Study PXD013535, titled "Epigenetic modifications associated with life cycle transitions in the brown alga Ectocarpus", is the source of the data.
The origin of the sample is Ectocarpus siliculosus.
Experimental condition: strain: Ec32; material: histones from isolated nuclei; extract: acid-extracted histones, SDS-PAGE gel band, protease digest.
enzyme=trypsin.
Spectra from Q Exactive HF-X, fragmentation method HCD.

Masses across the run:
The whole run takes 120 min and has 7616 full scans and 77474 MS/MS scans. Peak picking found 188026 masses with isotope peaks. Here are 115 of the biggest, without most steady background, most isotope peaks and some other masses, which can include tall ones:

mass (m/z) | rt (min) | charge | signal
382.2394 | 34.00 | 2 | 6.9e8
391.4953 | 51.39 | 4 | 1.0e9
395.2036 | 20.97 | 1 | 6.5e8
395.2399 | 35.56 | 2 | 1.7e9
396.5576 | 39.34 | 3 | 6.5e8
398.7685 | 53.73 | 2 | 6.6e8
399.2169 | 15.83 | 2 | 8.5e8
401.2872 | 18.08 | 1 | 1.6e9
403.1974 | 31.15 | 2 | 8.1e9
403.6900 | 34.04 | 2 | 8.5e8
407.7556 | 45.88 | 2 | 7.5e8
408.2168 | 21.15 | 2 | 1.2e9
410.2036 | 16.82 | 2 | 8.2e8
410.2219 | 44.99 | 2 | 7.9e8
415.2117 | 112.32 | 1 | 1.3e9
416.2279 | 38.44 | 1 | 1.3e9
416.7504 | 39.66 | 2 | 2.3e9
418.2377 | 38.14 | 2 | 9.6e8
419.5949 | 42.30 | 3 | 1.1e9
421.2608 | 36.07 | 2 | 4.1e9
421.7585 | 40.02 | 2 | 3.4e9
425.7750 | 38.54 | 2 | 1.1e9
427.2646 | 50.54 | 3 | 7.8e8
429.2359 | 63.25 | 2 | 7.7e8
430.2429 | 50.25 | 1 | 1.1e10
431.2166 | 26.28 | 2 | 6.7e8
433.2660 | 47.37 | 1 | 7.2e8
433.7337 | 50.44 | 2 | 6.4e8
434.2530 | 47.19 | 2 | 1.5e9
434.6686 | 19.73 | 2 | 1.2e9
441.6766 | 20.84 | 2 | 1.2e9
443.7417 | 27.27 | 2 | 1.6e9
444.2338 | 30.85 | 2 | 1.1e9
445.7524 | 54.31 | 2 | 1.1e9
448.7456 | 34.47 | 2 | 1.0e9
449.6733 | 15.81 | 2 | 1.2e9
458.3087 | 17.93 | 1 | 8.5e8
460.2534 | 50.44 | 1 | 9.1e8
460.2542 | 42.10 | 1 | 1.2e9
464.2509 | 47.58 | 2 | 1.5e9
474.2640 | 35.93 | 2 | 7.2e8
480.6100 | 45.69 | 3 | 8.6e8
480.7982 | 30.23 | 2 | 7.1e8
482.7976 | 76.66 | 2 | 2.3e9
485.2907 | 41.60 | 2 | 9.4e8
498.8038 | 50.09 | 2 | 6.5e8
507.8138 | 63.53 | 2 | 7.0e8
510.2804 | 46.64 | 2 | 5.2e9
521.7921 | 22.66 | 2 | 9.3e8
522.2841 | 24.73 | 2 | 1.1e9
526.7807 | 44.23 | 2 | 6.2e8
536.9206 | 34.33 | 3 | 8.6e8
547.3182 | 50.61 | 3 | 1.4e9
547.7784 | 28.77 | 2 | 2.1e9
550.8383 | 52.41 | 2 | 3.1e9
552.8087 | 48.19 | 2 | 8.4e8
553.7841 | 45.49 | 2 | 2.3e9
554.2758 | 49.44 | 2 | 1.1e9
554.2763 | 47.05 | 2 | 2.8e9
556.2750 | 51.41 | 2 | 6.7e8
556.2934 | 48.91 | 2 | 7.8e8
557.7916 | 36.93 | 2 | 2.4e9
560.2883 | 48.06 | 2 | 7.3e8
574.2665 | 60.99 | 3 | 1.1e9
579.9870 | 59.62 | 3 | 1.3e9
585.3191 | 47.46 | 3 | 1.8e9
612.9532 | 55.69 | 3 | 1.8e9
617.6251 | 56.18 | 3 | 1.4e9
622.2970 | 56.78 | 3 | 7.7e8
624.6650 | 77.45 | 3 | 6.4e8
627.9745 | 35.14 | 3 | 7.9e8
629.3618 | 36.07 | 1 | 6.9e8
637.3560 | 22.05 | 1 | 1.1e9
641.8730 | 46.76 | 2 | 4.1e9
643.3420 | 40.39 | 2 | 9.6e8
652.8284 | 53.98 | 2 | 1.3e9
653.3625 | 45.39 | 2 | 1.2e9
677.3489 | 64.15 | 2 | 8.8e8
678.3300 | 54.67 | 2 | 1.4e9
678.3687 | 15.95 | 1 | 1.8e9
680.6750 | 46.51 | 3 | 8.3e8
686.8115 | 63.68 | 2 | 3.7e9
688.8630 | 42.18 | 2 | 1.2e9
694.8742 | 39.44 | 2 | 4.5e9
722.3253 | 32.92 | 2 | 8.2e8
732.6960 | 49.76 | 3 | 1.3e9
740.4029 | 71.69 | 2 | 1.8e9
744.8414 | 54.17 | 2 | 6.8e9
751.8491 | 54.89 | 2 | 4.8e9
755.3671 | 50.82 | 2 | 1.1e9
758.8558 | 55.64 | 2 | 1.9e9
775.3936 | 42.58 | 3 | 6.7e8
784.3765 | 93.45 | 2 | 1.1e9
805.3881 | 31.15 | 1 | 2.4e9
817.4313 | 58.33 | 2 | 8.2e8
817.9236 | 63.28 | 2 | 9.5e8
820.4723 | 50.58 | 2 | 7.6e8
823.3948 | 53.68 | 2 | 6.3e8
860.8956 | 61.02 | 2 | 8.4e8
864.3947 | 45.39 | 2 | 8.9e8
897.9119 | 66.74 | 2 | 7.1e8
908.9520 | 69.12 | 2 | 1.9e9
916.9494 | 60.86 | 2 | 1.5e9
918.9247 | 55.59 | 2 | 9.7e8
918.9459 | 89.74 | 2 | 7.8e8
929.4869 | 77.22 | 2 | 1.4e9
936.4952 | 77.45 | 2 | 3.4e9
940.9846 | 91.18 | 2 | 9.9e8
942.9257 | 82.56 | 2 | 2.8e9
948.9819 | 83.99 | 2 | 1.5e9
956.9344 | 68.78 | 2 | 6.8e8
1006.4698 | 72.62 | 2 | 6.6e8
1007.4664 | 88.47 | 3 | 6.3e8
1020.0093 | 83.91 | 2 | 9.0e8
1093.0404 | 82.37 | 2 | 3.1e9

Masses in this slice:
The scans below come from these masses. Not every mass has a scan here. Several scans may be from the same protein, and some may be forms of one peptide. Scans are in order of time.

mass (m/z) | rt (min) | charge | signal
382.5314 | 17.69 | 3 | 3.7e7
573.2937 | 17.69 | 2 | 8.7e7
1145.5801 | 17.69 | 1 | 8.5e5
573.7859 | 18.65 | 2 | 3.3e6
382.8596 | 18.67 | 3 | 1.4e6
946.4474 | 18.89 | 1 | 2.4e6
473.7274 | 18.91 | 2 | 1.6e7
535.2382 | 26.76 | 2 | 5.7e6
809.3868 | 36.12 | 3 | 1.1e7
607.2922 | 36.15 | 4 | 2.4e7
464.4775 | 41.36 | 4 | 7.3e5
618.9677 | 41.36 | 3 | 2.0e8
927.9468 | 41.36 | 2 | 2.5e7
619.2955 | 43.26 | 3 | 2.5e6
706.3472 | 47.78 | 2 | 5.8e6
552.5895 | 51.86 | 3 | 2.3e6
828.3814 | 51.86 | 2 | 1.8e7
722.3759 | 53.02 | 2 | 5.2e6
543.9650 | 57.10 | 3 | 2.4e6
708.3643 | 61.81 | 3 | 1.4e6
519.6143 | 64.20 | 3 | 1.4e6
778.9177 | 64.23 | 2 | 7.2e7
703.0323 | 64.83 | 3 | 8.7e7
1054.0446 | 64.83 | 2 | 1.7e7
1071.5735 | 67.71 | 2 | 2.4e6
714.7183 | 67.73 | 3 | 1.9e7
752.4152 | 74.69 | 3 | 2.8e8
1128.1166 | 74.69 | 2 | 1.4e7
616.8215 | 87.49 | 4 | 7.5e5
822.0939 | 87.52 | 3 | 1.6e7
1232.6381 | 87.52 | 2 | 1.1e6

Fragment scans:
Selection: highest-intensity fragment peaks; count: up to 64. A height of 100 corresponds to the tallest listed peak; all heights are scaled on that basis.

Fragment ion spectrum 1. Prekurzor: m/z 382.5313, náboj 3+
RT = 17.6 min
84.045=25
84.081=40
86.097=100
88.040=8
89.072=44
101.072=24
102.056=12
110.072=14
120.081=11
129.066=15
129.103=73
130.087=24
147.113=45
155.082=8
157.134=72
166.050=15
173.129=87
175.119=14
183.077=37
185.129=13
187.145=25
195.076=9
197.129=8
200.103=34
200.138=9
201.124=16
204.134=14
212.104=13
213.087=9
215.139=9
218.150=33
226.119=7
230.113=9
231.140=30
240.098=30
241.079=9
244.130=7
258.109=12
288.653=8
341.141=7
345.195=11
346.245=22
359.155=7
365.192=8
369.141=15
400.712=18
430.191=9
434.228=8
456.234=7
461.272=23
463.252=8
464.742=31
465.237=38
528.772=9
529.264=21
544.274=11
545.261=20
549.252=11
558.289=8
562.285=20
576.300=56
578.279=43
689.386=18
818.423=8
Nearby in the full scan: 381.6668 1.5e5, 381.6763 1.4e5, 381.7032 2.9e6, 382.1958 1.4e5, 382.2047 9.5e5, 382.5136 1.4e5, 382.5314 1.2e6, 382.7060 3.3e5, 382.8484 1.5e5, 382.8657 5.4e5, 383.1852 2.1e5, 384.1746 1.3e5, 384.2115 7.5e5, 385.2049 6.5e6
Proposed peptide: AQQEIDDKAK [0.99]
Fragment matches: 84.045 [imm. E-H2O]; 84.081 [imm. K-NH3]; 86.097 [imm. L/I]; 88.040 [imm. D]; 101.072 [imm. Q]; 102.056 [imm. E]; 129.103 [y1-H2O]; 130.087 [y1-NH3]; 147.113 [y1]; 183.077 [b2-NH3]; 200.103 [b2]; 200.138 [y2-H2O]; 201.124 [y2-NH3]; 218.150 [y2]; 230.113 [int QE-CO]; 231.140 [y4++]; 240.098 [int QE-H2O]; 244.130 [int DK]; 258.109 [int QE]; 288.653 [y5++]; 345.195 [y6++]; 346.245 [y3]; 359.155 [int DDK]; 400.712 [y7-H2O++]; 430.191 [int DDKA]; 461.272 [y4]; 464.742 [y8-H2O++]; 465.237 [y8-NH3++]; 528.772 [y9-H2O++]; 529.264 [y9-NH3++]; 558.289 [y5-H2O]; 576.300 [y5]; 689.386 [y6]; 818.423 [y7]

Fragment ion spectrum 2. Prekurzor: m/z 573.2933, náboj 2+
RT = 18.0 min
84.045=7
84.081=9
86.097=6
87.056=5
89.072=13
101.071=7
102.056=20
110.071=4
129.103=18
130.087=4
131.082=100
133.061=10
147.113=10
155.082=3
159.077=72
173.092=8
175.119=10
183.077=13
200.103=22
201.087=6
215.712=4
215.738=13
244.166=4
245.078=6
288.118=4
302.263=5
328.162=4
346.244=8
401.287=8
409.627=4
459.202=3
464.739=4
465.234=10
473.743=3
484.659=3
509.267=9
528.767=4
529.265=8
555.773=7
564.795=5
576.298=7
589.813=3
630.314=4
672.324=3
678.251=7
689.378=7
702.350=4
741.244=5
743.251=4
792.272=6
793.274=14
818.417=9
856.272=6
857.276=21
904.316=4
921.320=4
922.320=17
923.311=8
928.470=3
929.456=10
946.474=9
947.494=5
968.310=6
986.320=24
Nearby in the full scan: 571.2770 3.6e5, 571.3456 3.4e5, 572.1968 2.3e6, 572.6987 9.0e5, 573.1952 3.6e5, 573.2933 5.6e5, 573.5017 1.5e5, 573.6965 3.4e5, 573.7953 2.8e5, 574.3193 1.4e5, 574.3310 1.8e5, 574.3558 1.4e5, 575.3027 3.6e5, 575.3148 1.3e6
The same neutral mass as scan 1, at another charge and at about the same time. Shared peaks include that scan's b2, y1, y3, y5, y6 and y7.
Proposed peptide: AQQEIDDKAK [0.99]
Fragment matches: 84.045 [imm. E-H2O]; 84.081 [imm. K-NH3]; 86.097 [imm. L/I]; 101.071 [imm. Q]; 102.056 [imm. E]; 129.103 [y1-H2O]; 130.087 [y1-NH3]; 147.113 [y1]; 183.077 [b2-NH3]; 200.103 [b2]; 328.162 [b3]; 346.244 [y3]; 464.739 [y8-H2O++]; 465.234 [y8-NH3++]; 473.743 [y8++]; 528.767 [y9-H2O++]; 529.265 [y9-NH3++]; 576.298 [y5]; 689.378 [y6]; 818.417 [y7]; 928.470 [y8-H2O]; 929.456 [y8-NH3]; 946.474 [y8]

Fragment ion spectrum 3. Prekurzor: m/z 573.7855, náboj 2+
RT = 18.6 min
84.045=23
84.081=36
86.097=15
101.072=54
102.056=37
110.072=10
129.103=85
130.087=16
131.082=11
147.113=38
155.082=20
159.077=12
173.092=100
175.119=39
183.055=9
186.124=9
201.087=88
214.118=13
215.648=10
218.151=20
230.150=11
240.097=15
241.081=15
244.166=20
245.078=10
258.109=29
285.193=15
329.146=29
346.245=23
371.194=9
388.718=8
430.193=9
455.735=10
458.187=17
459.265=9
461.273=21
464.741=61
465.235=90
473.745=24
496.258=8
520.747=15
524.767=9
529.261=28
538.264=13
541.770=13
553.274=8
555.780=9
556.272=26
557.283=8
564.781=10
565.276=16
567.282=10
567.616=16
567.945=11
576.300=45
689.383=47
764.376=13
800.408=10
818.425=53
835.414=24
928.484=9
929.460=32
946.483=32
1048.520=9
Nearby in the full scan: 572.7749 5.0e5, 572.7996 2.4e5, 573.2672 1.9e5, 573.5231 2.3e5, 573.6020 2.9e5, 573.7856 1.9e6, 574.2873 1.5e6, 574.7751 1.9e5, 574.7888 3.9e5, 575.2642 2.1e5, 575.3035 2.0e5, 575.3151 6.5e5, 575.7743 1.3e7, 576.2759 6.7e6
Compared with scan 1, the neutral mass is about 0.98 Da heavier. Shared peaks include scan 1's y1, y2, y3, y4, y5, y6 and y7. Shifted by that mass: scan 1's b2 to 201.087.
Proposed peptide: AQ[+0.9840]QEIDDKAK [0.99]
Fragment matches: 84.045 [imm. E-H2O]; 84.081 [imm. K-NH3]; 86.097 [imm. L/I]; 101.072 [imm. Q]; 102.056 [imm. E]; 129.103 [y1-H2O]; 130.087 [y1-NH3]; 147.113 [y1]; 173.092 [a2]; 201.087 [b2]; 218.151 [y2]; 258.109 [int Q[+0.9840]Q]; 329.146 [b3]; 346.245 [y3]; 371.194 [int QEI]; 430.193 [a4]; 458.187 [b4]; 461.273 [y4]; 464.741 [y8-H2O++]; 465.235 [y8-NH3++]; 473.745 [y8++]; 529.261 [y9-H2O++]; 538.264 [y9++]; 564.781 [prec-H2O++]; 565.276 [prec-NH3++]; 576.300 [y5]; 689.383 [y6]; 800.408 [y7-H2O]; 818.425 [y7]; 929.460 [y8-NH3]; 946.483 [y8]

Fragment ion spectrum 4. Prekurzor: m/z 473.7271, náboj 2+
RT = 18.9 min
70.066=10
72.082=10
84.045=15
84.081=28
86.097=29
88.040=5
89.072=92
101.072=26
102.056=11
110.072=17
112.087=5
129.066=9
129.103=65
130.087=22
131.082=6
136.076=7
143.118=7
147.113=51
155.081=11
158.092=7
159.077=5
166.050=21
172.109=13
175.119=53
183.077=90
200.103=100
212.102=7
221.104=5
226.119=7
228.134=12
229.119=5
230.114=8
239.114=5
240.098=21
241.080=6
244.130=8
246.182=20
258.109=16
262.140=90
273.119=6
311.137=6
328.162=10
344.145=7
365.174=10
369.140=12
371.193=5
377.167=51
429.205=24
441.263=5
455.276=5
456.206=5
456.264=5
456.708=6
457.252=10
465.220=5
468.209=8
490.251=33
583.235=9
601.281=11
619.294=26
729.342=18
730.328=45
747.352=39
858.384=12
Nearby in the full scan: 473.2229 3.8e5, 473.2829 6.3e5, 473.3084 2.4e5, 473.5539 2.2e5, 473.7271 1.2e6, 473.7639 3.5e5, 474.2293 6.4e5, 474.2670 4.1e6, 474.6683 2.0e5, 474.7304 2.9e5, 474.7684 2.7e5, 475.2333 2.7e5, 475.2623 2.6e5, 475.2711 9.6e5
Against scan 2, the neutral mass is about 199.13 Da lighter. Shared peaks include that scan's b2, b3 and y1. Moved by the same mass: that scan's y5 to 377.167 (y3 here), y6 to 490.251 (y4 here), y7 to 619.294 (y5 here), y8 to 747.352 (y6 here).
Proposed peptide: AQQEIDDK [0.98]
Fragment matches: 84.045 [imm. E-H2O]; 84.081 [imm. K-NH3]; 86.097 [imm. L/I]; 88.040 [imm. D]; 101.072 [imm. Q]; 102.056 [imm. E]; 129.103 [y1-H2O]; 130.087 [y1-NH3]; 147.113 [y1]; 172.109 [a2]; 183.077 [b2-NH3]; 200.103 [b2]; 229.119 [int ID]; 230.114 [int QE-CO]; 240.098 [int QE-H2O]; 244.130 [y2-H2O]; 258.109 [int QE]; 262.140 [y2]; 311.137 [b3-NH3]; 328.162 [b3]; 344.145 [int IDD]; 365.174 [y6-H2O++]; 371.193 [int QEI]; 377.167 [y3]; 429.205 [y7-H2O++]; 465.220 [prec-NH3++]; 490.251 [y4]; 601.281 [y5-H2O]; 619.294 [y5]; 729.342 [y6-H2O]; 730.328 [y6-NH3]; 747.352 [y6]; 858.384 [y7-NH3]

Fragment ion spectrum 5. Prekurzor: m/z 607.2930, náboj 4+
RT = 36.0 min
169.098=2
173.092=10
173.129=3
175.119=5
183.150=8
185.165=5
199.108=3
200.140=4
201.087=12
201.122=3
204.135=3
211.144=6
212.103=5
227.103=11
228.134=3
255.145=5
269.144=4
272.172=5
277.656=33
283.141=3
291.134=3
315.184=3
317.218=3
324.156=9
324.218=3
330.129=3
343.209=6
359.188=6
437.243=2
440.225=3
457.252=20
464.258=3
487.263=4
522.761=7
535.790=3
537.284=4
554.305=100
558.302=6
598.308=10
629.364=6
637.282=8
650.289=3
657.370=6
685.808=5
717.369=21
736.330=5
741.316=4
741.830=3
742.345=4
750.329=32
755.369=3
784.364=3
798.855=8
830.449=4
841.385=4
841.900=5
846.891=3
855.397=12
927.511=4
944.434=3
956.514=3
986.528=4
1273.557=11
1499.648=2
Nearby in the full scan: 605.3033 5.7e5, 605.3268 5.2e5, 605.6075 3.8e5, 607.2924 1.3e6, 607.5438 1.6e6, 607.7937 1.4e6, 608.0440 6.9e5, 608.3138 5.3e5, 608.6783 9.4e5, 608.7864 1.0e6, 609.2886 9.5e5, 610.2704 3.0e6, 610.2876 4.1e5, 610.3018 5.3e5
Proposed peptide: AEEGGKAKEDEEPEPLYPNAPR [0.99]
Fragment matches: 169.098 [int AP]; 173.092 [a2]; 175.119 [y1]; 183.150 [int PL-CO]; 199.108 [int EP-CO]; 200.140 [int KA]; 201.087 [b2]; 211.144 [int PL]; 212.103 [int PN]; 227.103 [int EP]; 255.145 [y2-NH3]; 269.144 [y5-NH3++]; 272.172 [y2]; 277.656 [y5++]; 283.141 [int PNA]; 324.156 [int PEP]; 330.129 [b3]; 343.209 [y3]; 359.188 [y6++]; 437.243 [int PEPL]; 440.225 [y4-NH3]; 457.252 [y4]; 464.258 [y8++]; 537.284 [y5-NH3]; 554.305 [y5]; 637.282 [b12++]; 685.808 [b13++]; 717.369 [y6]; 750.329 [b14++]; 798.855 [b15++]; 830.449 [y7]; 846.891 [b16-NH3++]; 855.397 [b16++]; 927.511 [y8]; 1273.557 [b12]; 1499.648 [b14]

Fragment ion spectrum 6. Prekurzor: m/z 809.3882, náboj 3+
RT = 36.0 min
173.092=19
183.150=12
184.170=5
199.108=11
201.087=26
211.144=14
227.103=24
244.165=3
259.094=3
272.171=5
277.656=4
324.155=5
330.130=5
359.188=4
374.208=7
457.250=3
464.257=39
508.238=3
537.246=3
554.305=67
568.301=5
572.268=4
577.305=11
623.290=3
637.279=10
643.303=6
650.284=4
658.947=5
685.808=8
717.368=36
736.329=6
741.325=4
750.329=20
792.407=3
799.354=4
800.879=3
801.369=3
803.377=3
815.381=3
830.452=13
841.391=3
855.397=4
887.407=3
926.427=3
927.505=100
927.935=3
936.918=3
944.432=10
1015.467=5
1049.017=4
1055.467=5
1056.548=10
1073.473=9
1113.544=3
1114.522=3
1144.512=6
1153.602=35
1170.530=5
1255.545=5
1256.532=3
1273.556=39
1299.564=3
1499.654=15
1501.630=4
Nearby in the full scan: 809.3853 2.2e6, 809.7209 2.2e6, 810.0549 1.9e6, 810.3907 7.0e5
The same neutral mass as scan 5, at another charge and at about the same time. The peaks in common include that scan's y4, y5, y5++, y6, y6++, y7, y8 and y8++.
Proposed peptide: AEEGGKAKEDEEPEPLYPNAPR [0.99]
Fragment matches: 173.092 [a2]; 183.150 [int PL-CO]; 199.108 [int EP-CO]; 201.087 [b2]; 211.144 [int PL]; 227.103 [int EP]; 259.094 [int EE]; 272.171 [y2]; 277.656 [y5++]; 324.155 [int PEP]; 330.130 [b3]; 359.188 [y6++]; 374.208 [int PLY]; 457.250 [y4]; 464.257 [y8++]; 508.238 [b10++]; 554.305 [y5]; 568.301 [y10-H2O++]; 572.268 [b6]; 577.305 [y10++]; 637.279 [b12++]; 643.303 [b7]; 685.808 [b13++]; 717.368 [y6]; 741.325 [b14-H2O++]; 750.329 [b14++]; 803.377 [prec-H2O+++]; 830.452 [y7]; 855.397 [b16++]; 927.505 [y8]; 1015.467 [b10]; 1049.017 [y19++]; 1056.548 [y9]; 1113.544 [y20++]; 1144.512 [b11]; 1153.602 [y10]; 1255.545 [b12-H2O]; 1256.532 [b12-NH3]; 1273.556 [b12]; 1499.654 [b14]

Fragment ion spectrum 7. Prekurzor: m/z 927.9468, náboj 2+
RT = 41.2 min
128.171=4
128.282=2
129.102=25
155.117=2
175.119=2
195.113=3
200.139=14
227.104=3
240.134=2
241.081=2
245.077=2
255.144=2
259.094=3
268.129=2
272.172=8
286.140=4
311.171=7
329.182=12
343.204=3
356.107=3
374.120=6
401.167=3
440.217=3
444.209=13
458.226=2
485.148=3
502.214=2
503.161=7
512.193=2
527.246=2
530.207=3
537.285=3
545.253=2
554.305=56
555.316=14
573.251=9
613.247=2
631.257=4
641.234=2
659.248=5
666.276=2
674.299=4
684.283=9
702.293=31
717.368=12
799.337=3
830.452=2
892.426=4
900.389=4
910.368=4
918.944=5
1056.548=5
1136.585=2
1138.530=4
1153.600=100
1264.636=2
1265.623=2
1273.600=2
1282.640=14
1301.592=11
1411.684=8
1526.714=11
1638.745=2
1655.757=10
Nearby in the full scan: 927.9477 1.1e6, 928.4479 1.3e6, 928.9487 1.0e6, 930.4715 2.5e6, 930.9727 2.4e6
Against scan 6, the neutral mass is about 571.26 Da lighter. The peaks in common include scan 6's y2, y5, y6, y7, y9 and y10. Shifted by that mass: that scan's b10 to 444.209 (b4 here), b11 to 573.251 (b5 here), b12 to 702.293 (b6 here).
Proposed peptide: AKEDEEPEPLYPNAPR [0.99]
Fragment matches: 175.119 [y1]; 200.139 [b2]; 227.104 [int EP]; 241.081 [int EE-H2O]; 245.077 [int ED]; 255.144 [y2-NH3]; 259.094 [int EE]; 272.172 [y2]; 311.171 [b3-H2O]; 329.182 [b3]; 356.107 [int EDE-H2O]; 374.120 [int EDE]; 444.209 [b4]; 502.214 [int KEDE]; 503.161 [int EDEE]; 545.253 [a5]; 554.305 [y5]; 573.251 [b5]; 674.299 [a6]; 684.283 [b6-H2O]; 702.293 [b6]; 717.368 [y6]; 830.452 [y7]; 892.426 [y15++]; 918.944 [prec-H2O++]; 1056.548 [y9]; 1138.530 [b10]; 1153.600 [y10]; 1264.636 [y11-H2O]; 1265.623 [y11-NH3]; 1273.600 [a11]; 1282.640 [y11]; 1301.592 [b11]; 1411.684 [y12]; 1526.714 [y13]; 1655.757 [y14]

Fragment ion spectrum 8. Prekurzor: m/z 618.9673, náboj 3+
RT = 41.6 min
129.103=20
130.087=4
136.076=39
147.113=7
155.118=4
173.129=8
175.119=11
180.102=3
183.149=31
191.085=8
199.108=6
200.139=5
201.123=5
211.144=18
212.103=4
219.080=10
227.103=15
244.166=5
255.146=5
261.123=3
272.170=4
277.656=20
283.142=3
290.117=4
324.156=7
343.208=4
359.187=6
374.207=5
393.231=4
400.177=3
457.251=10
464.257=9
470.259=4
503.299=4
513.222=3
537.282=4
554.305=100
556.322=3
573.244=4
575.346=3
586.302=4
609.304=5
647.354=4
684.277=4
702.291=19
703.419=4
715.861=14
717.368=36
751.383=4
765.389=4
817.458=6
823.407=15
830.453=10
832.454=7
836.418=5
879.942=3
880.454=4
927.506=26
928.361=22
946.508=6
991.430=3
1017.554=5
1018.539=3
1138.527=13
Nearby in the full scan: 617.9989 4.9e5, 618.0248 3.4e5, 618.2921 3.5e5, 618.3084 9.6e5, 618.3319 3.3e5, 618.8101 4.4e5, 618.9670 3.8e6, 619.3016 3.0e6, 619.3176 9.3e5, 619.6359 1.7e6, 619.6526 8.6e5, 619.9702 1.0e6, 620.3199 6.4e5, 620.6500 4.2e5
The same neutral mass as scan 7, at another charge and at about the same time. Recurring here: that scan's b5, b6, b10, y1, y2, y5, y6 and y7.
Proposed peptide: AKEDEEPEPLYPNAPR [0.99]
Fragment matches: 136.076 [imm. Y]; 175.119 [y1]; 183.149 [int PL-CO]; 199.108 [int EP-CO]; 200.139 [b2]; 211.144 [int PL]; 212.103 [int PN]; 227.103 [int EP]; 255.146 [y2-NH3]; 261.123 [int YP]; 272.170 [y2]; 277.656 [y5++]; 283.142 [int PNA]; 324.156 [int PEP]; 343.208 [y3]; 359.187 [y6++]; 374.207 [int PLY]; 400.177 [b7++]; 457.251 [y4]; 464.257 [y8++]; 513.222 [b9++]; 537.282 [y5-NH3]; 554.305 [y5]; 573.244 [b5]; 684.277 [b6-H2O]; 702.291 [b6]; 717.368 [y6]; 830.453 [y7]; 927.506 [y8]; 1138.527 [b10]
Likely also present: M[+15.9949]AAEAVVQC[+57.0215]IK, 2+, precursor 618.31. Ions: 147.113 [y1]; 219.080 [b2]; 290.117 [b3]; 647.354 [y5]; 817.458 [y7]; 946.508 [y8]

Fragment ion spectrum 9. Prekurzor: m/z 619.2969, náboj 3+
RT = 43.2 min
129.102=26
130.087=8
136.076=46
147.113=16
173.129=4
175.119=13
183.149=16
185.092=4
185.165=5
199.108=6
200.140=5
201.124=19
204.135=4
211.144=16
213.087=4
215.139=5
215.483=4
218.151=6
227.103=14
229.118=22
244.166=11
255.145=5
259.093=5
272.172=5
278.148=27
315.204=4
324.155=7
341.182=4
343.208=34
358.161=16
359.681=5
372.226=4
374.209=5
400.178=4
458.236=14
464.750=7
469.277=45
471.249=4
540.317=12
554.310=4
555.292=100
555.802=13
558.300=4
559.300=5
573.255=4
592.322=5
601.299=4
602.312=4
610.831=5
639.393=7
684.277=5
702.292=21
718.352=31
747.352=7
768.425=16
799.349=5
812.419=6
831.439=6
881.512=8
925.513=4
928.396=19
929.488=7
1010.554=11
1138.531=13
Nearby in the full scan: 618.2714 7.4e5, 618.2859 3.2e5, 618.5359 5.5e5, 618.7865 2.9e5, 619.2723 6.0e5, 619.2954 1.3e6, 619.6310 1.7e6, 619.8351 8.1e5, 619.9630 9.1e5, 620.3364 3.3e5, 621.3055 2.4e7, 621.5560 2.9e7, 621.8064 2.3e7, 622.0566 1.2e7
Against scan 8, the neutral mass is about 0.99 Da heavier. The peaks in common include that scan's b2, b5, b6, b7++, b10, y1, y2 and y3. Shifted by that mass, divided by the ion's charge: scan 8's y4 to 458.236, y5 to 555.292, y5++ to 278.148, y6 to 718.352, y6++ to 359.681.
Proposed peptide: AKEDEEPEPLYPN[+0.9840]APR [0.99]
Fragment matches: 136.076 [imm. Y]; 175.119 [y1]; 183.149 [int PL-CO]; 185.092 [int PN[+0.9840]-CO]; 199.108 [int EP-CO]; 200.140 [b2]; 211.144 [int PL]; 213.087 [int PN[+0.9840]]; 227.103 [int EP]; 255.145 [y2-NH3]; 259.093 [int EE]; 272.172 [y2]; 278.148 [y5++]; 324.155 [int PEP]; 343.208 [y3]; 359.681 [y6++]; 374.209 [int PLY]; 400.178 [b7++]; 458.236 [y4]; 464.750 [y8++]; 555.292 [y5]; 573.255 [b5]; 684.277 [b6-H2O]; 702.292 [b6]; 718.352 [y6]; 799.349 [b7]; 831.439 [y7]; 928.396 [b8]; 1138.531 [b10]

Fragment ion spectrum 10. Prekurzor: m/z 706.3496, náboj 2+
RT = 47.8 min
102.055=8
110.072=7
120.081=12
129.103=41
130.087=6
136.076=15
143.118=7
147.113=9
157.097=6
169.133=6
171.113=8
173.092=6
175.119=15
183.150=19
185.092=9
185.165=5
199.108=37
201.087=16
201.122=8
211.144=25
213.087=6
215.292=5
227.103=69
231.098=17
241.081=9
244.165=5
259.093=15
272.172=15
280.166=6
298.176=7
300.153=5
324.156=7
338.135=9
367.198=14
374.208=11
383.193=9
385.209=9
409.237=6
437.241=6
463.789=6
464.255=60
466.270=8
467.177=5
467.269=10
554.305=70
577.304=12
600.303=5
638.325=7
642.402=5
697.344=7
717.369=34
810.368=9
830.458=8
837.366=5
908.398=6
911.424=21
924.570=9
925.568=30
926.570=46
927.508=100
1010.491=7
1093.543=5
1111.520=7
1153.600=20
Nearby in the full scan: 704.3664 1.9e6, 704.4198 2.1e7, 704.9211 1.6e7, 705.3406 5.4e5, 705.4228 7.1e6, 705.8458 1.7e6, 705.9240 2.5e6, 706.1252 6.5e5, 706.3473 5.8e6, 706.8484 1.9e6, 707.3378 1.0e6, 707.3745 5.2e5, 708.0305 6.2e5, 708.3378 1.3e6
Against scan 7, this peptide measures about 443.19 Da lighter. Shared peaks include that scan's y1, y2, y5, y6, y7 and y10. Shifted by that mass: scan 7's b6 to 259.093 (b2 here).
Proposed peptide: EEPEPLYPNAPR [0.99]
Fragment matches: 102.055 [a1]; 136.076 [imm. Y]; 175.119 [y1]; 183.150 [int PL-CO]; 199.108 [int EP-CO]; 211.144 [int PL]; 227.103 [int EP]; 231.098 [a2]; 241.081 [b2-H2O]; 259.093 [b2]; 272.172 [y2]; 324.156 [int PEP]; 338.135 [b3-H2O]; 374.208 [int PLY]; 437.241 [int PEPL]; 464.255 [y8++]; 467.177 [b4-H2O]; 554.305 [y5]; 577.304 [y10++]; 600.303 [int PEPLY]; 697.344 [prec-H2O++]; 717.369 [y6]; 830.458 [y7]; 927.508 [y8]; 1153.600 [y10]

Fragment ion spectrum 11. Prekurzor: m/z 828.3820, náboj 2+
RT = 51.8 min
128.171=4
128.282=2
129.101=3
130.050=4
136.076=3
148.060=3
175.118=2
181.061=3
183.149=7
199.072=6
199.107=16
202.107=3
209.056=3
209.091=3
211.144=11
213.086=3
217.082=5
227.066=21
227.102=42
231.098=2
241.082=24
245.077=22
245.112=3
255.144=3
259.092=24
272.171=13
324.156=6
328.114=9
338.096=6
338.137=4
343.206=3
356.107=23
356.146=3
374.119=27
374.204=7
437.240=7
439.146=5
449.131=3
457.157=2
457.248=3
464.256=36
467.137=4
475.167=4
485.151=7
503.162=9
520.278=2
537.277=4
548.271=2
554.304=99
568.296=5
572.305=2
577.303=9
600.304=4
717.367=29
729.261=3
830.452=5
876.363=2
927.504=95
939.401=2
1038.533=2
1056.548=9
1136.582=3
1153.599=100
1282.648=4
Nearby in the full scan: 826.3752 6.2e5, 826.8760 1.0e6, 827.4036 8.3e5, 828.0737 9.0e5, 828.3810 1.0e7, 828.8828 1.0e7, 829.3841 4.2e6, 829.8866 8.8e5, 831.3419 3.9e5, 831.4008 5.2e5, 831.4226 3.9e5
Relative to scan 7, the neutral mass is about 199.13 Da lighter. Recurring here: scan 7's y1, y2, y5, y6, y7, y9, y10 and y11. Shifted by that mass: that scan's b4 to 245.077 (b2 here), b5 to 374.119 (b3 here), b6 to 503.162 (b4 here), b10 to 939.401 (b8 here).
Proposed peptide: EDEEPEPLYPNAPR [0.99]
Fragment matches: 136.076 [imm. Y]; 175.118 [y1]; 183.149 [int PL-CO]; 199.107 [int EP-CO]; 209.091 [int EP-H2O]; 211.144 [int PL]; 217.082 [a2]; 227.066 [b2-H2O]; 227.102 [int EP]; 231.098 [int EE-CO]; 241.082 [int EE-H2O]; 245.077 [b2]; 255.144 [y2-NH3]; 259.092 [int EE]; 272.171 [y2]; 324.156 [int PEP]; 338.137 [int EEP-H2O]; 343.206 [y3]; 356.107 [b3-H2O]; 356.146 [int EEP]; 374.119 [b3]; 374.204 [int PLY]; 437.240 [int PEPL]; 457.248 [y4]; 464.256 [y8++]; 475.167 [a4]; 485.151 [b4-H2O]; 503.162 [b4]; 537.277 [y5-NH3]; 554.304 [y5]; 568.296 [y10-H2O++]; 577.303 [y10++]; 600.304 [int PEPLY]; 717.367 [y6]; 729.261 [b6]; 830.452 [y7]; 927.504 [y8]; 939.401 [b8]; 1038.533 [y9-H2O]; 1056.548 [y9]; 1136.582 [y10-NH3]; 1153.599 [y10]; 1282.648 [y11]

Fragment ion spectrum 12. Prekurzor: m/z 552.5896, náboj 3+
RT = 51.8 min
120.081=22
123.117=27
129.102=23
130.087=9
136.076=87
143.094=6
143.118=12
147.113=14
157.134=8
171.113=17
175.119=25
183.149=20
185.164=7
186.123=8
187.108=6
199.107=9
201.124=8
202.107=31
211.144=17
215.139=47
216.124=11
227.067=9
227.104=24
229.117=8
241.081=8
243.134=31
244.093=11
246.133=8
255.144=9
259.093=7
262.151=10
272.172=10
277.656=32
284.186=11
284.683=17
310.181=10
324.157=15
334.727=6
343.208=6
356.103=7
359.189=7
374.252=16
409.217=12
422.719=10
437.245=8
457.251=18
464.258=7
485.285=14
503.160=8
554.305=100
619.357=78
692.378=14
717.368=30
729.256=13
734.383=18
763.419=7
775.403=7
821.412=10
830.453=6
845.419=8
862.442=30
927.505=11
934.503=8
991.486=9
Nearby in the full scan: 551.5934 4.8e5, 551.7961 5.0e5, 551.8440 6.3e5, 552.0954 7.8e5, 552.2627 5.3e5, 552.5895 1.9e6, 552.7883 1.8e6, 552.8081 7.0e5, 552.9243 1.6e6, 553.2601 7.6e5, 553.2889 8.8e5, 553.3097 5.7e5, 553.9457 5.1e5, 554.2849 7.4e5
The same neutral mass as scan 11, at another charge and at about the same time. The peaks in common include that scan's y2, y3, y4, y5, y6, y7, y8 and y8++.
Proposed peptide: EDEEPEPLYPNAPR [0.99]
Fragment matches: 136.076 [imm. Y]; 175.119 [y1]; 227.067 [b2-H2O]; 255.144 [y2-NH3]; 272.172 [y2]; 277.656 [y5++]; 324.157 [int PEP]; 343.208 [y3]; 359.189 [y6++]; 457.251 [y4]; 464.258 [y8++]; 503.160 [b4]; 554.305 [y5]; 717.368 [y6]; 729.256 [b6]; 830.453 [y7]; 927.505 [y8]
Likely also present: LEQDPLFSR, 2+, precursor 552.79. Ions: 243.134 [b2]; 262.151 [y2]; 409.217 [y3]; 619.357 [y5]; 734.383 [y6]; 862.442 [y7]; 991.486 [y8]

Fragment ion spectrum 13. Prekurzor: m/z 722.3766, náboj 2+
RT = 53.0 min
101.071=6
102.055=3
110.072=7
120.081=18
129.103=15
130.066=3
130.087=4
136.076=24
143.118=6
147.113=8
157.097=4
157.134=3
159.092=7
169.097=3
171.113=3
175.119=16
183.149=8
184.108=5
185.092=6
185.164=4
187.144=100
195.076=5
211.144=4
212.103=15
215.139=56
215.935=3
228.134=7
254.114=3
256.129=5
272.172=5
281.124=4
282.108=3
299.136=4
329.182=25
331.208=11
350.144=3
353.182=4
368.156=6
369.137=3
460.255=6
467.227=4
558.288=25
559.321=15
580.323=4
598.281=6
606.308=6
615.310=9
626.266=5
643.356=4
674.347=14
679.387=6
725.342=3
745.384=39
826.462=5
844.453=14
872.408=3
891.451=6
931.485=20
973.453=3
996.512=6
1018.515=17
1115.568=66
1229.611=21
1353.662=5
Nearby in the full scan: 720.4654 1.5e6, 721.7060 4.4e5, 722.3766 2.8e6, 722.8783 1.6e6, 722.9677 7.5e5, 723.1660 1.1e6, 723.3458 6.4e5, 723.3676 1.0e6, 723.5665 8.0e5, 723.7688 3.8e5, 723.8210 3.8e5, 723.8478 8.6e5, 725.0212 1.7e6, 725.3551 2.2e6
Proposed peptide: TINPSSVADVEGVR [0.99]
Fragment matches: 102.055 [imm. E]; 129.103 [int GV-CO]; 143.118 [int VA-CO]; 157.097 [int GV]; 171.113 [int VA]; 175.119 [y1]; 184.108 [int NP-CO]; 185.092 [int PS]; 187.144 [a2]; 212.103 [int NP]; 215.139 [b2]; 228.134 [int IN]; 281.124 [int NPS-H2O]; 299.136 [int NPS]; 329.182 [b3]; 331.208 [y3]; 460.255 [y4]; 558.288 [y11++]; 559.321 [y5]; 606.308 [y12-H2O++]; 615.310 [y12++]; 674.347 [y6]; 745.384 [y7]; 844.453 [y8]; 931.485 [y9]; 1018.515 [y10]; 1115.568 [y11]; 1229.611 [y12]

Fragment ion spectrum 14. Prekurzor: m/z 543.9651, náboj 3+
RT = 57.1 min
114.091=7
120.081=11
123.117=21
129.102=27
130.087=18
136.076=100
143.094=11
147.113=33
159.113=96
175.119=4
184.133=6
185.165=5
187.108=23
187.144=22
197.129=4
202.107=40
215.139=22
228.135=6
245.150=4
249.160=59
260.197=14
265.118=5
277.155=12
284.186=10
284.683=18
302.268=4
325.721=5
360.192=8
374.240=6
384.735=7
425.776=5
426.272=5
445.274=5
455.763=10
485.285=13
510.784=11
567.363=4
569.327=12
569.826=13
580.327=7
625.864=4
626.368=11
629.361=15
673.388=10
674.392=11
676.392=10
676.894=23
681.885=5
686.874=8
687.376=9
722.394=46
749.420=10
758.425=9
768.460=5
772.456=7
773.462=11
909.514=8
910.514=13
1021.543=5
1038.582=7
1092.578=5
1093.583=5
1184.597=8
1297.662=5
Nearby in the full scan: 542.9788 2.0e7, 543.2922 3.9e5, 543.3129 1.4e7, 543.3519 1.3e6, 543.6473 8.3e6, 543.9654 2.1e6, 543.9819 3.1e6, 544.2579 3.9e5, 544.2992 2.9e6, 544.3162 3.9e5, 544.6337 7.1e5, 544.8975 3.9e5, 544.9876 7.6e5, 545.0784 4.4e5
Proposed peptide: SVADVEGVRDVATALK [0.90]
Fragment matches: 129.102 [y1-H2O]; 130.087 [y1-NH3]; 147.113 [y1]; 159.113 [a2]; 187.108 [b2]; 260.197 [y2]; 629.361 [y12++]; 686.874 [y13++]; 687.376 [y13++ M+1]; 722.394 [y14++]

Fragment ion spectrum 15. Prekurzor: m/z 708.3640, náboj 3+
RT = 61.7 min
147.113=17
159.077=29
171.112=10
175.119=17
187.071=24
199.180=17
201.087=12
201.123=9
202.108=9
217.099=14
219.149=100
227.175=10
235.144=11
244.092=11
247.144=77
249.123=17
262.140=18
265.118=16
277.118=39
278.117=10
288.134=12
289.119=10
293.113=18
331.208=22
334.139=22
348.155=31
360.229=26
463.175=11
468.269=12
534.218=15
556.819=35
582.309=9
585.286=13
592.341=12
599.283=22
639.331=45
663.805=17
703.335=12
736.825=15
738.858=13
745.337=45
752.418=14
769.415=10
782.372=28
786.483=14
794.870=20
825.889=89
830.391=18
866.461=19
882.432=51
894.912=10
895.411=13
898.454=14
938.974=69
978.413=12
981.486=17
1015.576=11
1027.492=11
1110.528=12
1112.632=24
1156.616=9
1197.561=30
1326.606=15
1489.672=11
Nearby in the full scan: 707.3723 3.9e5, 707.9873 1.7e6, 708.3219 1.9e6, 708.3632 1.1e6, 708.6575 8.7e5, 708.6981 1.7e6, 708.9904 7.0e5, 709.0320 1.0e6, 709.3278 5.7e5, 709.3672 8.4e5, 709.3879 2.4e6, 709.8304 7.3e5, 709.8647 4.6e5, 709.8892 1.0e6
Proposed peptide: FVLLSSAAVTRPNW[+15.9949]SSEDK [0.55]; alternatively FVLLSSAAVTRP[+15.9949]NWSSEDK [0.15]; alternatively another sequence or form [0.30]
The site of the modification is ambiguous.
Fragment matches, assuming the first: 147.113 [y1]; 219.149 [a2]; 247.144 [b2]; 262.140 [y2]; 360.229 [b3]; 703.335 [y12++]; 738.858 [y13++]; 782.372 [y14++]; 825.889 [y15++]; 882.432 [y16++]; 938.974 [y17++]; 978.413 [y8]

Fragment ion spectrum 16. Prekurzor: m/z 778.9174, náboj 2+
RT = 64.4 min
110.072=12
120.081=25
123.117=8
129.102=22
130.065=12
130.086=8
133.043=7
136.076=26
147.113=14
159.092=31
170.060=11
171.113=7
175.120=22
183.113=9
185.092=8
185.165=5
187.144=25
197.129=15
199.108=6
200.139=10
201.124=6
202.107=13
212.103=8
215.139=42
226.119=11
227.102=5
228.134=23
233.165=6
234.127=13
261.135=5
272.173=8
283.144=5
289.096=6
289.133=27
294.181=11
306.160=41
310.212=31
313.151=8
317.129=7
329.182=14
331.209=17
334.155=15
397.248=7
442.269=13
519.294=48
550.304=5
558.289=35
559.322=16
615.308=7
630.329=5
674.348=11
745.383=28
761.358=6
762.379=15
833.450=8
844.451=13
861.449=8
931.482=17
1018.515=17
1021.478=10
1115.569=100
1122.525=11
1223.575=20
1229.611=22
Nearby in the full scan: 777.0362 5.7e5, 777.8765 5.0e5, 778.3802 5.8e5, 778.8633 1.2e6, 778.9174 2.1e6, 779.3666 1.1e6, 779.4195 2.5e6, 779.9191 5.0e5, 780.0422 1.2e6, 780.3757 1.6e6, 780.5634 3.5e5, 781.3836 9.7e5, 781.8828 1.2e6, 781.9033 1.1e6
Relative to scan 13, the neutral mass is about 113.08 Da heavier. Recurring here: scan 13's y7, y8, y9, y10, y11, y11++, y12 and y12++. Moved by the same mass: that scan's b3 to 442.269 (b4 here).
Proposed peptide: LTINPSSVADVEGVR [0.99]
Fragment matches: 171.113 [int VA]; 175.120 [y1]; 185.092 [int PS]; 187.144 [a2]; 197.129 [b2-H2O]; 200.139 [int IN-CO]; 212.103 [int NP]; 215.139 [b2]; 228.134 [int IN]; 310.212 [b3-H2O]; 329.182 [int TIN]; 331.209 [y3]; 442.269 [b4]; 558.289 [y11++]; 559.322 [y5]; 615.308 [y12++]; 674.348 [y6]; 745.383 [y7]; 844.451 [y8]; 931.482 [y9]; 1018.515 [y10]; 1115.569 [y11]; 1229.611 [y12]

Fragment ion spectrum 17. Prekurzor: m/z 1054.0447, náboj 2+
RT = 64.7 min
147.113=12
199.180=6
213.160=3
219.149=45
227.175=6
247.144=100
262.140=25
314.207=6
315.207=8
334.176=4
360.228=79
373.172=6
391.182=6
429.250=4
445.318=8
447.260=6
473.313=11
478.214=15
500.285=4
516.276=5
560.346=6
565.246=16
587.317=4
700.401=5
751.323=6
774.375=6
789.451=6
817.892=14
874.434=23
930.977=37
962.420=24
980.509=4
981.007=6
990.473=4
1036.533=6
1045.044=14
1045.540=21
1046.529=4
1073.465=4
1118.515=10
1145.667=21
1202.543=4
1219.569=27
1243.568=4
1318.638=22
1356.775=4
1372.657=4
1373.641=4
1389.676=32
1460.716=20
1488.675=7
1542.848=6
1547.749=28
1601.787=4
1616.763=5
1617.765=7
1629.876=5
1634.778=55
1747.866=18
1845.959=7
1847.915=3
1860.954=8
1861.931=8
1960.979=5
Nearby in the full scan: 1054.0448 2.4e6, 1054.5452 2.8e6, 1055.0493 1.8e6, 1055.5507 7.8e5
Proposed peptide: FVLLSSAAVTRPNWSSEDK [0.99]
Fragment matches: 147.113 [y1]; 199.180 [int LL-CO]; 213.160 [int VL]; 219.149 [a2]; 227.175 [int LL]; 247.144 [b2]; 262.140 [y2]; 314.207 [int LLS]; 360.228 [b3]; 373.172 [y3-H2O]; 391.182 [y3]; 445.318 [a4]; 473.313 [b4]; 478.214 [y4]; 560.346 [b5]; 565.246 [y5]; 700.401 [b7-H2O]; 751.323 [y6]; 774.375 [y14++]; 789.451 [b8]; 817.892 [y15++]; 874.434 [y16++]; 930.977 [y17++]; 962.420 [y8]; 980.509 [y18++]; 981.007 [y18++ M+1]; 1045.044 [prec-H2O++]; 1045.540 [prec-NH3++]; 1118.515 [y9]; 1145.667 [b11]; 1202.543 [y10-NH3]; 1219.569 [y10]; 1318.638 [y11]; 1356.775 [b13]; 1372.657 [y12-NH3]; 1389.676 [y12]; 1460.716 [y13]; 1542.848 [b14]; 1547.749 [y14]; 1616.763 [y15-H2O]; 1617.765 [y15-NH3]; 1629.876 [b15]; 1634.778 [y15]; 1747.866 [y16]; 1845.959 [b17]; 1860.954 [y17]; 1960.979 [b18]

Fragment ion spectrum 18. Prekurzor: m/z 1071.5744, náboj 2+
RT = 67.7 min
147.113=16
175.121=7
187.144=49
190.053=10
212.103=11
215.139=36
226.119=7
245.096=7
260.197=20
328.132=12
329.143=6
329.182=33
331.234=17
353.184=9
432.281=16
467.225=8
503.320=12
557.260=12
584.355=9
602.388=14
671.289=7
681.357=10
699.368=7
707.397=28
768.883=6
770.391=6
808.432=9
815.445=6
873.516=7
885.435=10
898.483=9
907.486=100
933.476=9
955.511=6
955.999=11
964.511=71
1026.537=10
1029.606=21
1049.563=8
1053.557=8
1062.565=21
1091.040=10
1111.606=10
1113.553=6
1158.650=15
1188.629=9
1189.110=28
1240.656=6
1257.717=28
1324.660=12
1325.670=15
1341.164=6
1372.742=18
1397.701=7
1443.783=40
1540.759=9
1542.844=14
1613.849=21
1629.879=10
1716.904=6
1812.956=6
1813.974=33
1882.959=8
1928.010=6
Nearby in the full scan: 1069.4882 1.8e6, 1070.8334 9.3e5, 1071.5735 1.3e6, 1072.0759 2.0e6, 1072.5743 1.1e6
Relative to scan 14, the neutral mass is about 512.26 Da heavier. Recurring here: that scan's y1 and y2. Shifted by that mass: that scan's b2 to 699.368 (b7 here).
Proposed peptide: TINPSSVADVEGVRDVATALK [0.99]
Fragment matches: 147.113 [y1]; 187.144 [a2]; 212.103 [int NP]; 215.139 [b2]; 260.197 [y2]; 329.182 [b3]; 331.234 [y3]; 432.281 [y4]; 503.320 [y5]; 557.260 [int PSSVAD]; 602.388 [y6]; 681.357 [b7-H2O]; 699.368 [b7]; 815.445 [y16++]; 873.516 [y8]; 885.435 [b9]; 898.483 [y18-H2O++]; 907.486 [y18++]; 955.511 [y19-H2O++]; 955.999 [y19-NH3++]; 964.511 [y19++]; 1029.606 [y10]; 1062.565 [prec-H2O++]; 1113.553 [b11]; 1158.650 [y11]; 1257.717 [y12]; 1372.742 [y13]; 1443.783 [y14]; 1540.759 [b15]; 1542.844 [y15]; 1629.879 [y16]; 1716.904 [y17]; 1813.974 [y18]; 1882.959 [b19]; 1928.010 [y19]

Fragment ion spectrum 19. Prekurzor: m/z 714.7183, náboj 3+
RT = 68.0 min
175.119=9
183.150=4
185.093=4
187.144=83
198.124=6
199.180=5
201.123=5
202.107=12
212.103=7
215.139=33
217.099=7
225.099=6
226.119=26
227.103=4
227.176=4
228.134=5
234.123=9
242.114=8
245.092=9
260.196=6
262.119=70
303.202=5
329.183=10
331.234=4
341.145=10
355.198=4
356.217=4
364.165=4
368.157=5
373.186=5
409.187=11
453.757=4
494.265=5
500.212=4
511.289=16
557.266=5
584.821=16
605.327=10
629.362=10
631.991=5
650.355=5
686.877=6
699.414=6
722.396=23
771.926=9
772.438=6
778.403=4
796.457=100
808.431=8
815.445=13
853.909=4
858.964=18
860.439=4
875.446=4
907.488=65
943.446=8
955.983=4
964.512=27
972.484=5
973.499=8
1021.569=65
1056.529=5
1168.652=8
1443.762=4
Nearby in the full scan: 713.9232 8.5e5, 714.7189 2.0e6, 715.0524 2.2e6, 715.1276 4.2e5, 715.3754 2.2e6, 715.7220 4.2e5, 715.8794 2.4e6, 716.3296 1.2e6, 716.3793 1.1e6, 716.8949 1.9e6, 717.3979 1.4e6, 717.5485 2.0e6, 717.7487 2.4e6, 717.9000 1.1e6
Same neutral mass as scan 18, in a different charge state and at about the same time. Recurring here: scan 18's b2, b3, y2, y3, y16++, y18++ and y19++.
Proposed peptide: TINPSSVADVEGVRDVATALK [0.99]
Fragment matches: 187.144 [a2]; 215.139 [b2]; 260.196 [y2]; 329.183 [b3]; 331.234 [y3]; 605.327 [y18+++]; 629.362 [y12++]; 686.877 [y13++]; 722.396 [y14++]; 771.926 [y15++]; 815.445 [y16++]; 858.964 [y17++]; 907.488 [y18++]; 964.512 [y19++]

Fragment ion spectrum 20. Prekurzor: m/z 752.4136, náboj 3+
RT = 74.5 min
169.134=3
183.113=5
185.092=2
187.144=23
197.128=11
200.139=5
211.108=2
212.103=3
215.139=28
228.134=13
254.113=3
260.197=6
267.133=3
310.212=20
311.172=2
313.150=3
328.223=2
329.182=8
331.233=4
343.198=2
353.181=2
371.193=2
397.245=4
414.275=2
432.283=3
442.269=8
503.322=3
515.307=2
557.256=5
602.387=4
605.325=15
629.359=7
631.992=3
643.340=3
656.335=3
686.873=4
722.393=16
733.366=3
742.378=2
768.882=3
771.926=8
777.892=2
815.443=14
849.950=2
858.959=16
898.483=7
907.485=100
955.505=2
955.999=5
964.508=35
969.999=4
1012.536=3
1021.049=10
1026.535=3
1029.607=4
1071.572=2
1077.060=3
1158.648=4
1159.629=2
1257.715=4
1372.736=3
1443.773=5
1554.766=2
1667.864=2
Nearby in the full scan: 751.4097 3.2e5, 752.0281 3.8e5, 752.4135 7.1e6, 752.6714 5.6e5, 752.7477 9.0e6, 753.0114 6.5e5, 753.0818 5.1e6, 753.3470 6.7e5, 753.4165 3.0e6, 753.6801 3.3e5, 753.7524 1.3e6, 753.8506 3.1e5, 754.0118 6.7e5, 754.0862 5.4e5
Compared with scan 18, this peptide measures about 113.08 Da heavier. The peaks in common include that scan's y10, y11, y12, y13, y14, y16++, y18++ and y19++. Moved by the same mass: scan 18's b2 to 328.223 (b3 here), b3 to 442.269 (b4 here).
Proposed peptide: LTINPSSVADVEGVRDVATALK [0.99]
Fragment matches: 185.092 [int PS]; 187.144 [a2]; 197.128 [b2-H2O]; 200.139 [int IN-CO]; 212.103 [int NP]; 215.139 [b2]; 228.134 [int IN]; 260.197 [y2]; 310.212 [b3-H2O]; 311.172 [int TIN-H2O]; 328.223 [b3]; 329.182 [int TIN]; 331.233 [y3]; 343.198 [int VATA]; 371.193 [int PSSV]; 414.275 [y4-H2O]; 432.283 [y4]; 442.269 [b4]; 503.322 [y5]; 515.307 [y10++]; 557.256 [int PSSVAD]; 602.387 [y6]; 629.359 [y12++]; 643.340 [y19+++]; 686.873 [y13++]; 722.393 [y14++]; 771.926 [y15++]; 815.443 [y16++]; 849.950 [y17-H2O++]; 858.959 [y17++]; 898.483 [y18-H2O++]; 907.485 [y18++]; 955.505 [y19-H2O++]; 955.999 [y19-NH3++]; 964.508 [y19++]; 1012.536 [y20-NH3++]; 1021.049 [y20++]; 1029.607 [y10]; 1071.572 [y21++]; 1158.648 [y11]; 1257.715 [y12]; 1372.736 [y13]; 1443.773 [y14]

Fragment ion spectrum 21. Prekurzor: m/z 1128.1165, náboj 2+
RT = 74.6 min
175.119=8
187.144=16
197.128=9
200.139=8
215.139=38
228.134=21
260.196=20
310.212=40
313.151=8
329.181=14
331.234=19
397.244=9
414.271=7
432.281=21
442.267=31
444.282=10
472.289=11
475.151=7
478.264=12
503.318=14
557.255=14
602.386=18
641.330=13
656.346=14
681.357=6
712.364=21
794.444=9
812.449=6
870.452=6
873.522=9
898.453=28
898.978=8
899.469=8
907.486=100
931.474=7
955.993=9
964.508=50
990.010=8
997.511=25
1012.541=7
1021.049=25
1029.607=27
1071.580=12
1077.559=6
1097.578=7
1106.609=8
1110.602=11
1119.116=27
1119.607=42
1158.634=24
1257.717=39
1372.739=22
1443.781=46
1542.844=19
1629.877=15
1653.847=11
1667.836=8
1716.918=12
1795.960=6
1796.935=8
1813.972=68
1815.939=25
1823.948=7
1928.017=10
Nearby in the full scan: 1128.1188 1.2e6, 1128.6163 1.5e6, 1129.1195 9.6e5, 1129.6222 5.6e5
Same neutral mass as scan 20, at another charge and at about the same time. The peaks in common include scan 20's y11, y12, y13, y14, y18++, y19++, y20++ and y21++.
Proposed peptide: LTINPSSVADVEGVRDVATALK [0.99]
Fragment matches: 187.144 [a2]; 197.128 [b2-H2O]; 200.139 [int IN-CO]; 215.139 [b2]; 228.134 [int IN]; 260.196 [y2]; 310.212 [b3-H2O]; 329.181 [int TIN]; 331.234 [y3]; 414.271 [y4-H2O]; 432.281 [y4]; 442.267 [b4]; 503.318 [y5]; 557.255 [int PSSVAD]; 602.386 [y6]; 794.444 [b8-H2O]; 812.449 [b8]; 873.522 [y8]; 898.978 [y18-NH3++]; 907.486 [y18++]; 955.993 [y19-NH3++]; 964.508 [y19++]; 990.010 [b20-NH3++]; 1012.541 [y20-NH3++]; 1021.049 [y20++]; 1029.607 [y10]; 1071.580 [y21++]; 1097.578 [b11]; 1119.116 [prec-H2O++]; 1119.607 [prec-NH3++]; 1158.634 [y11]; 1257.717 [y12]; 1372.739 [y13]; 1443.781 [y14]; 1542.844 [y15]; 1629.877 [y16]; 1653.847 [b16]; 1716.918 [y17]; 1795.960 [y18-H2O]; 1796.935 [y18-NH3]; 1813.972 [y18]; 1823.948 [b18]; 1928.017 [y19]

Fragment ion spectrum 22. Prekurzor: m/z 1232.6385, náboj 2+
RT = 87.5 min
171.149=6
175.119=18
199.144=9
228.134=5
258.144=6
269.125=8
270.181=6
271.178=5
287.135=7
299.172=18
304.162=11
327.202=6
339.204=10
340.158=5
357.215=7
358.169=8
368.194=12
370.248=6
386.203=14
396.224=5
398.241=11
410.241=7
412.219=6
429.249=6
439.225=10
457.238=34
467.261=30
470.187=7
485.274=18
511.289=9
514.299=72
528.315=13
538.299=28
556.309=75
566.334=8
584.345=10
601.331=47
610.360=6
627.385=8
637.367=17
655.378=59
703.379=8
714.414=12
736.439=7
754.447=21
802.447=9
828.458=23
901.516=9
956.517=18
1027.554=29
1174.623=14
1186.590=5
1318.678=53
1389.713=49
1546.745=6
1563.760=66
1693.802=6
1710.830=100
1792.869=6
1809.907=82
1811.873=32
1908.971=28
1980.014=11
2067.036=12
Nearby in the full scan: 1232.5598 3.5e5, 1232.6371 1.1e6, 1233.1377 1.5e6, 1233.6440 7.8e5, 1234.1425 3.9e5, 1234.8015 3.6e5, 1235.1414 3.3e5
Proposed peptide: VVAGASAVVFC[+71.0371]ASGFAQNLSPIER [0.90]
Fragment matches: 171.149 [a2]; 175.119 [y1]; 199.144 [b2]; 228.134 [int NL]; 258.144 [int SAV]; 270.181 [b3]; 287.135 [y2-NH3]; 299.172 [int VAGA]; 304.162 [y2]; 327.202 [b4]; 357.215 [int SAVV]; 370.248 [a5]; 398.241 [b5]; 412.219 [int NLSP]; 467.261 [b6-H2O]; 485.274 [b6]; 514.299 [y4]; 528.315 [a7]; 538.299 [b7-H2O]; 556.309 [b7]; 601.331 [y5]; 627.385 [a8]; 637.367 [b8-H2O]; 655.378 [b8]; 714.414 [y6]; 736.439 [b9-H2O]; 754.447 [b9]; 828.458 [y7]; 901.516 [b10]; 956.517 [y8]; 1027.554 [y9]; 1174.623 [y10]; 1318.678 [y12]; 1389.713 [y13]; 1546.745 [y14-NH3]; 1563.760 [y14]; 1693.802 [y15-NH3]; 1710.830 [y15]; 1792.869 [y16-NH3]; 1809.907 [y16]; 1908.971 [y17]; 1980.014 [y18]; 2067.036 [y19]

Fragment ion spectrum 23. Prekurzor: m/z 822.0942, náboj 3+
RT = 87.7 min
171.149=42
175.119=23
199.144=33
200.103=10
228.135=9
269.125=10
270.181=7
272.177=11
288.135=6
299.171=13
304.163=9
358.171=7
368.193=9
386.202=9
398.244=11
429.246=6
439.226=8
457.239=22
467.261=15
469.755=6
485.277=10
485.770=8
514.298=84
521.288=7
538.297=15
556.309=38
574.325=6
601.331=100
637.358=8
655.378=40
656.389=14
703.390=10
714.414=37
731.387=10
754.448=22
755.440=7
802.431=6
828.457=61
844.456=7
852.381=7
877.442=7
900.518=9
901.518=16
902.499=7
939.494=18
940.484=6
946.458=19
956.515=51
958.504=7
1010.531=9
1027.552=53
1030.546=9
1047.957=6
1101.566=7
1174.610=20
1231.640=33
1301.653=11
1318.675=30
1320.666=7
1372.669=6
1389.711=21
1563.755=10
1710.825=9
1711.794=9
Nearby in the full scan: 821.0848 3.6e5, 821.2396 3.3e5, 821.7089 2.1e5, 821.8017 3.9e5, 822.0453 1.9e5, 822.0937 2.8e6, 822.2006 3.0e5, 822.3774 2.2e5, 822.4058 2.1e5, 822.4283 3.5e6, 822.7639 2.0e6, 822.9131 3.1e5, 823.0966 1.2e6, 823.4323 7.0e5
The same neutral mass as scan 22, in a different charge state and at about the same time. The peaks in common include scan 22's y6, y7, y8, y9, y12, y13, y14 and y15.
Proposed peptide: VVAGASAVVFC[+71.0371]ASGFAQNLSPIER [0.90]
Fragment matches: 171.149 [a2]; 175.119 [y1]; 199.144 [b2]; 200.103 [int AQ]; 228.135 [int NL]; 270.181 [b3]; 299.171 [int VAGA]; 304.163 [y2]; 398.244 [b5]; 467.261 [b6-H2O]; 469.755 [y8-H2O++]; 485.277 [b6]; 514.298 [y4]; 538.297 [b7-H2O]; 556.309 [b7]; 601.331 [y5]; 655.378 [b8]; 714.414 [y6]; 754.448 [b9]; 828.457 [y7]; 901.518 [b10]; 939.494 [y8-NH3]; 956.515 [y8]; 1010.531 [y9-NH3]; 1027.552 [y9]; 1231.640 [y11]; 1301.653 [y12-NH3]; 1318.675 [y12]; 1389.711 [y13]; 1563.755 [y14]; 1710.825 [y15]

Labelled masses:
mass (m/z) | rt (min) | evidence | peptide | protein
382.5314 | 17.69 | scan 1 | AQQEIDDKAK | NAD(P)-binding domain-containing protein (D7FIH3)
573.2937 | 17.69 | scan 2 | AQQEIDDKAK | NAD(P)-binding domain-containing protein (D7FIH3)
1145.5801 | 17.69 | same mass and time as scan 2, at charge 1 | AQQEIDDKAK | NAD(P)-binding domain-containing protein (D7FIH3)
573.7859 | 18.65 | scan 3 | AQ[+0.9840]QEIDDKAK | NAD(P)-binding domain-containing protein (D7FIH3)
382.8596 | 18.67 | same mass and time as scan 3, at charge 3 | AQ[+0.9840]QEIDDKAK | NAD(P)-binding domain-containing protein (D7FIH3)
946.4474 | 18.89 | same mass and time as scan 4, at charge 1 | AQQEIDDK | NAD(P)-binding domain-containing protein (D7FIH3)
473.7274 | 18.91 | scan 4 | AQQEIDDK | NAD(P)-binding domain-containing protein (D7FIH3)
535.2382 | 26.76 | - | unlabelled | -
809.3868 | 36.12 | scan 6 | AEEGGKAKEDEEPEPLYPNAPR | NAD(P)-binding domain-containing protein (D7FIH3)
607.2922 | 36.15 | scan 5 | AEEGGKAKEDEEPEPLYPNAPR | NAD(P)-binding domain-containing protein (D7FIH3)
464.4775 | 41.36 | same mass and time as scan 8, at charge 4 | AKEDEEPEPLYPNAPR | NAD(P)-binding domain-containing protein (D7FIH3)
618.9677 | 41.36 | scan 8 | AKEDEEPEPLYPNAPR | NAD(P)-binding domain-containing protein (D7FIH3)
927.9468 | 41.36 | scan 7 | AKEDEEPEPLYPNAPR | NAD(P)-binding domain-containing protein (D7FIH3)
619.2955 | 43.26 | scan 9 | AKEDEEPEPLYPN[+0.9840]APR | NAD(P)-binding domain-containing protein (D7FIH3)
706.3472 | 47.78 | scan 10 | EEPEPLYPNAPR | NAD(P)-binding domain-containing protein (D7FIH3)
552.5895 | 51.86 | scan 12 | EDEEPEPLYPNAPR | NAD(P)-binding domain-containing protein (D7FIH3)
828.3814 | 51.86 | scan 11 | EDEEPEPLYPNAPR | NAD(P)-binding domain-containing protein (D7FIH3)
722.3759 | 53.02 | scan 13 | TINPSSVADVEGVR | NAD(P)-binding domain-containing protein (D7FIH3)
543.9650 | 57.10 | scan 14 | SVADVEGVRDVATALK | NAD(P)-binding domain-containing protein (D7FIH3)
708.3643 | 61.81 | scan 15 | FVLLSSAAVTRPNW[+15.9949]SSEDK (uncertain) | NAD(P)-binding domain-containing protein (D7FIH3), if the peptide is right
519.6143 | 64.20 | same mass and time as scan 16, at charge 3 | LTINPSSVADVEGVR | NAD(P)-binding domain-containing protein (D7FIH3)
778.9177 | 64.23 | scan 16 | LTINPSSVADVEGVR | NAD(P)-binding domain-containing protein (D7FIH3)
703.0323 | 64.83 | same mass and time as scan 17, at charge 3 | FVLLSSAAVTRPNWSSEDK | NAD(P)-binding domain-containing protein (D7FIH3)
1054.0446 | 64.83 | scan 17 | FVLLSSAAVTRPNWSSEDK | NAD(P)-binding domain-containing protein (D7FIH3)
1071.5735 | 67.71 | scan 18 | TINPSSVADVEGVRDVATALK | NAD(P)-binding domain-containing protein (D7FIH3)
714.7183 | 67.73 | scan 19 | TINPSSVADVEGVRDVATALK | NAD(P)-binding domain-containing protein (D7FIH3)
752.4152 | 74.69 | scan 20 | LTINPSSVADVEGVRDVATALK | NAD(P)-binding domain-containing protein (D7FIH3)
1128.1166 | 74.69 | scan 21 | LTINPSSVADVEGVRDVATALK | NAD(P)-binding domain-containing protein (D7FIH3)
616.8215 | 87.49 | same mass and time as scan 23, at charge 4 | VVAGASAVVFC[+71.0371]ASGFAQNLSPIER | NAD(P)-binding domain-containing protein (D7FIH3)
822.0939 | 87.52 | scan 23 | VVAGASAVVFC[+71.0371]ASGFAQNLSPIER | NAD(P)-binding domain-containing protein (D7FIH3)
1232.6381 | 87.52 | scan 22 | VVAGASAVVFC[+71.0371]ASGFAQNLSPIER | NAD(P)-binding domain-containing protein (D7FIH3)

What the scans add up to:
- Scans 1, 2, 3, 4, 5, 6, 7, 8, 9, 10, 11, 12, 13, 14, 16, 17, 18, 19, 20, 21, 22 and 23: 13 peptides of NAD(P)-binding domain-containing protein (Esi_0120_0054, D7FIH3). These scans cover residues 651-674, 681-702, 714-723 and 726-766 of its 928 residues. Scan 15 may belong here too.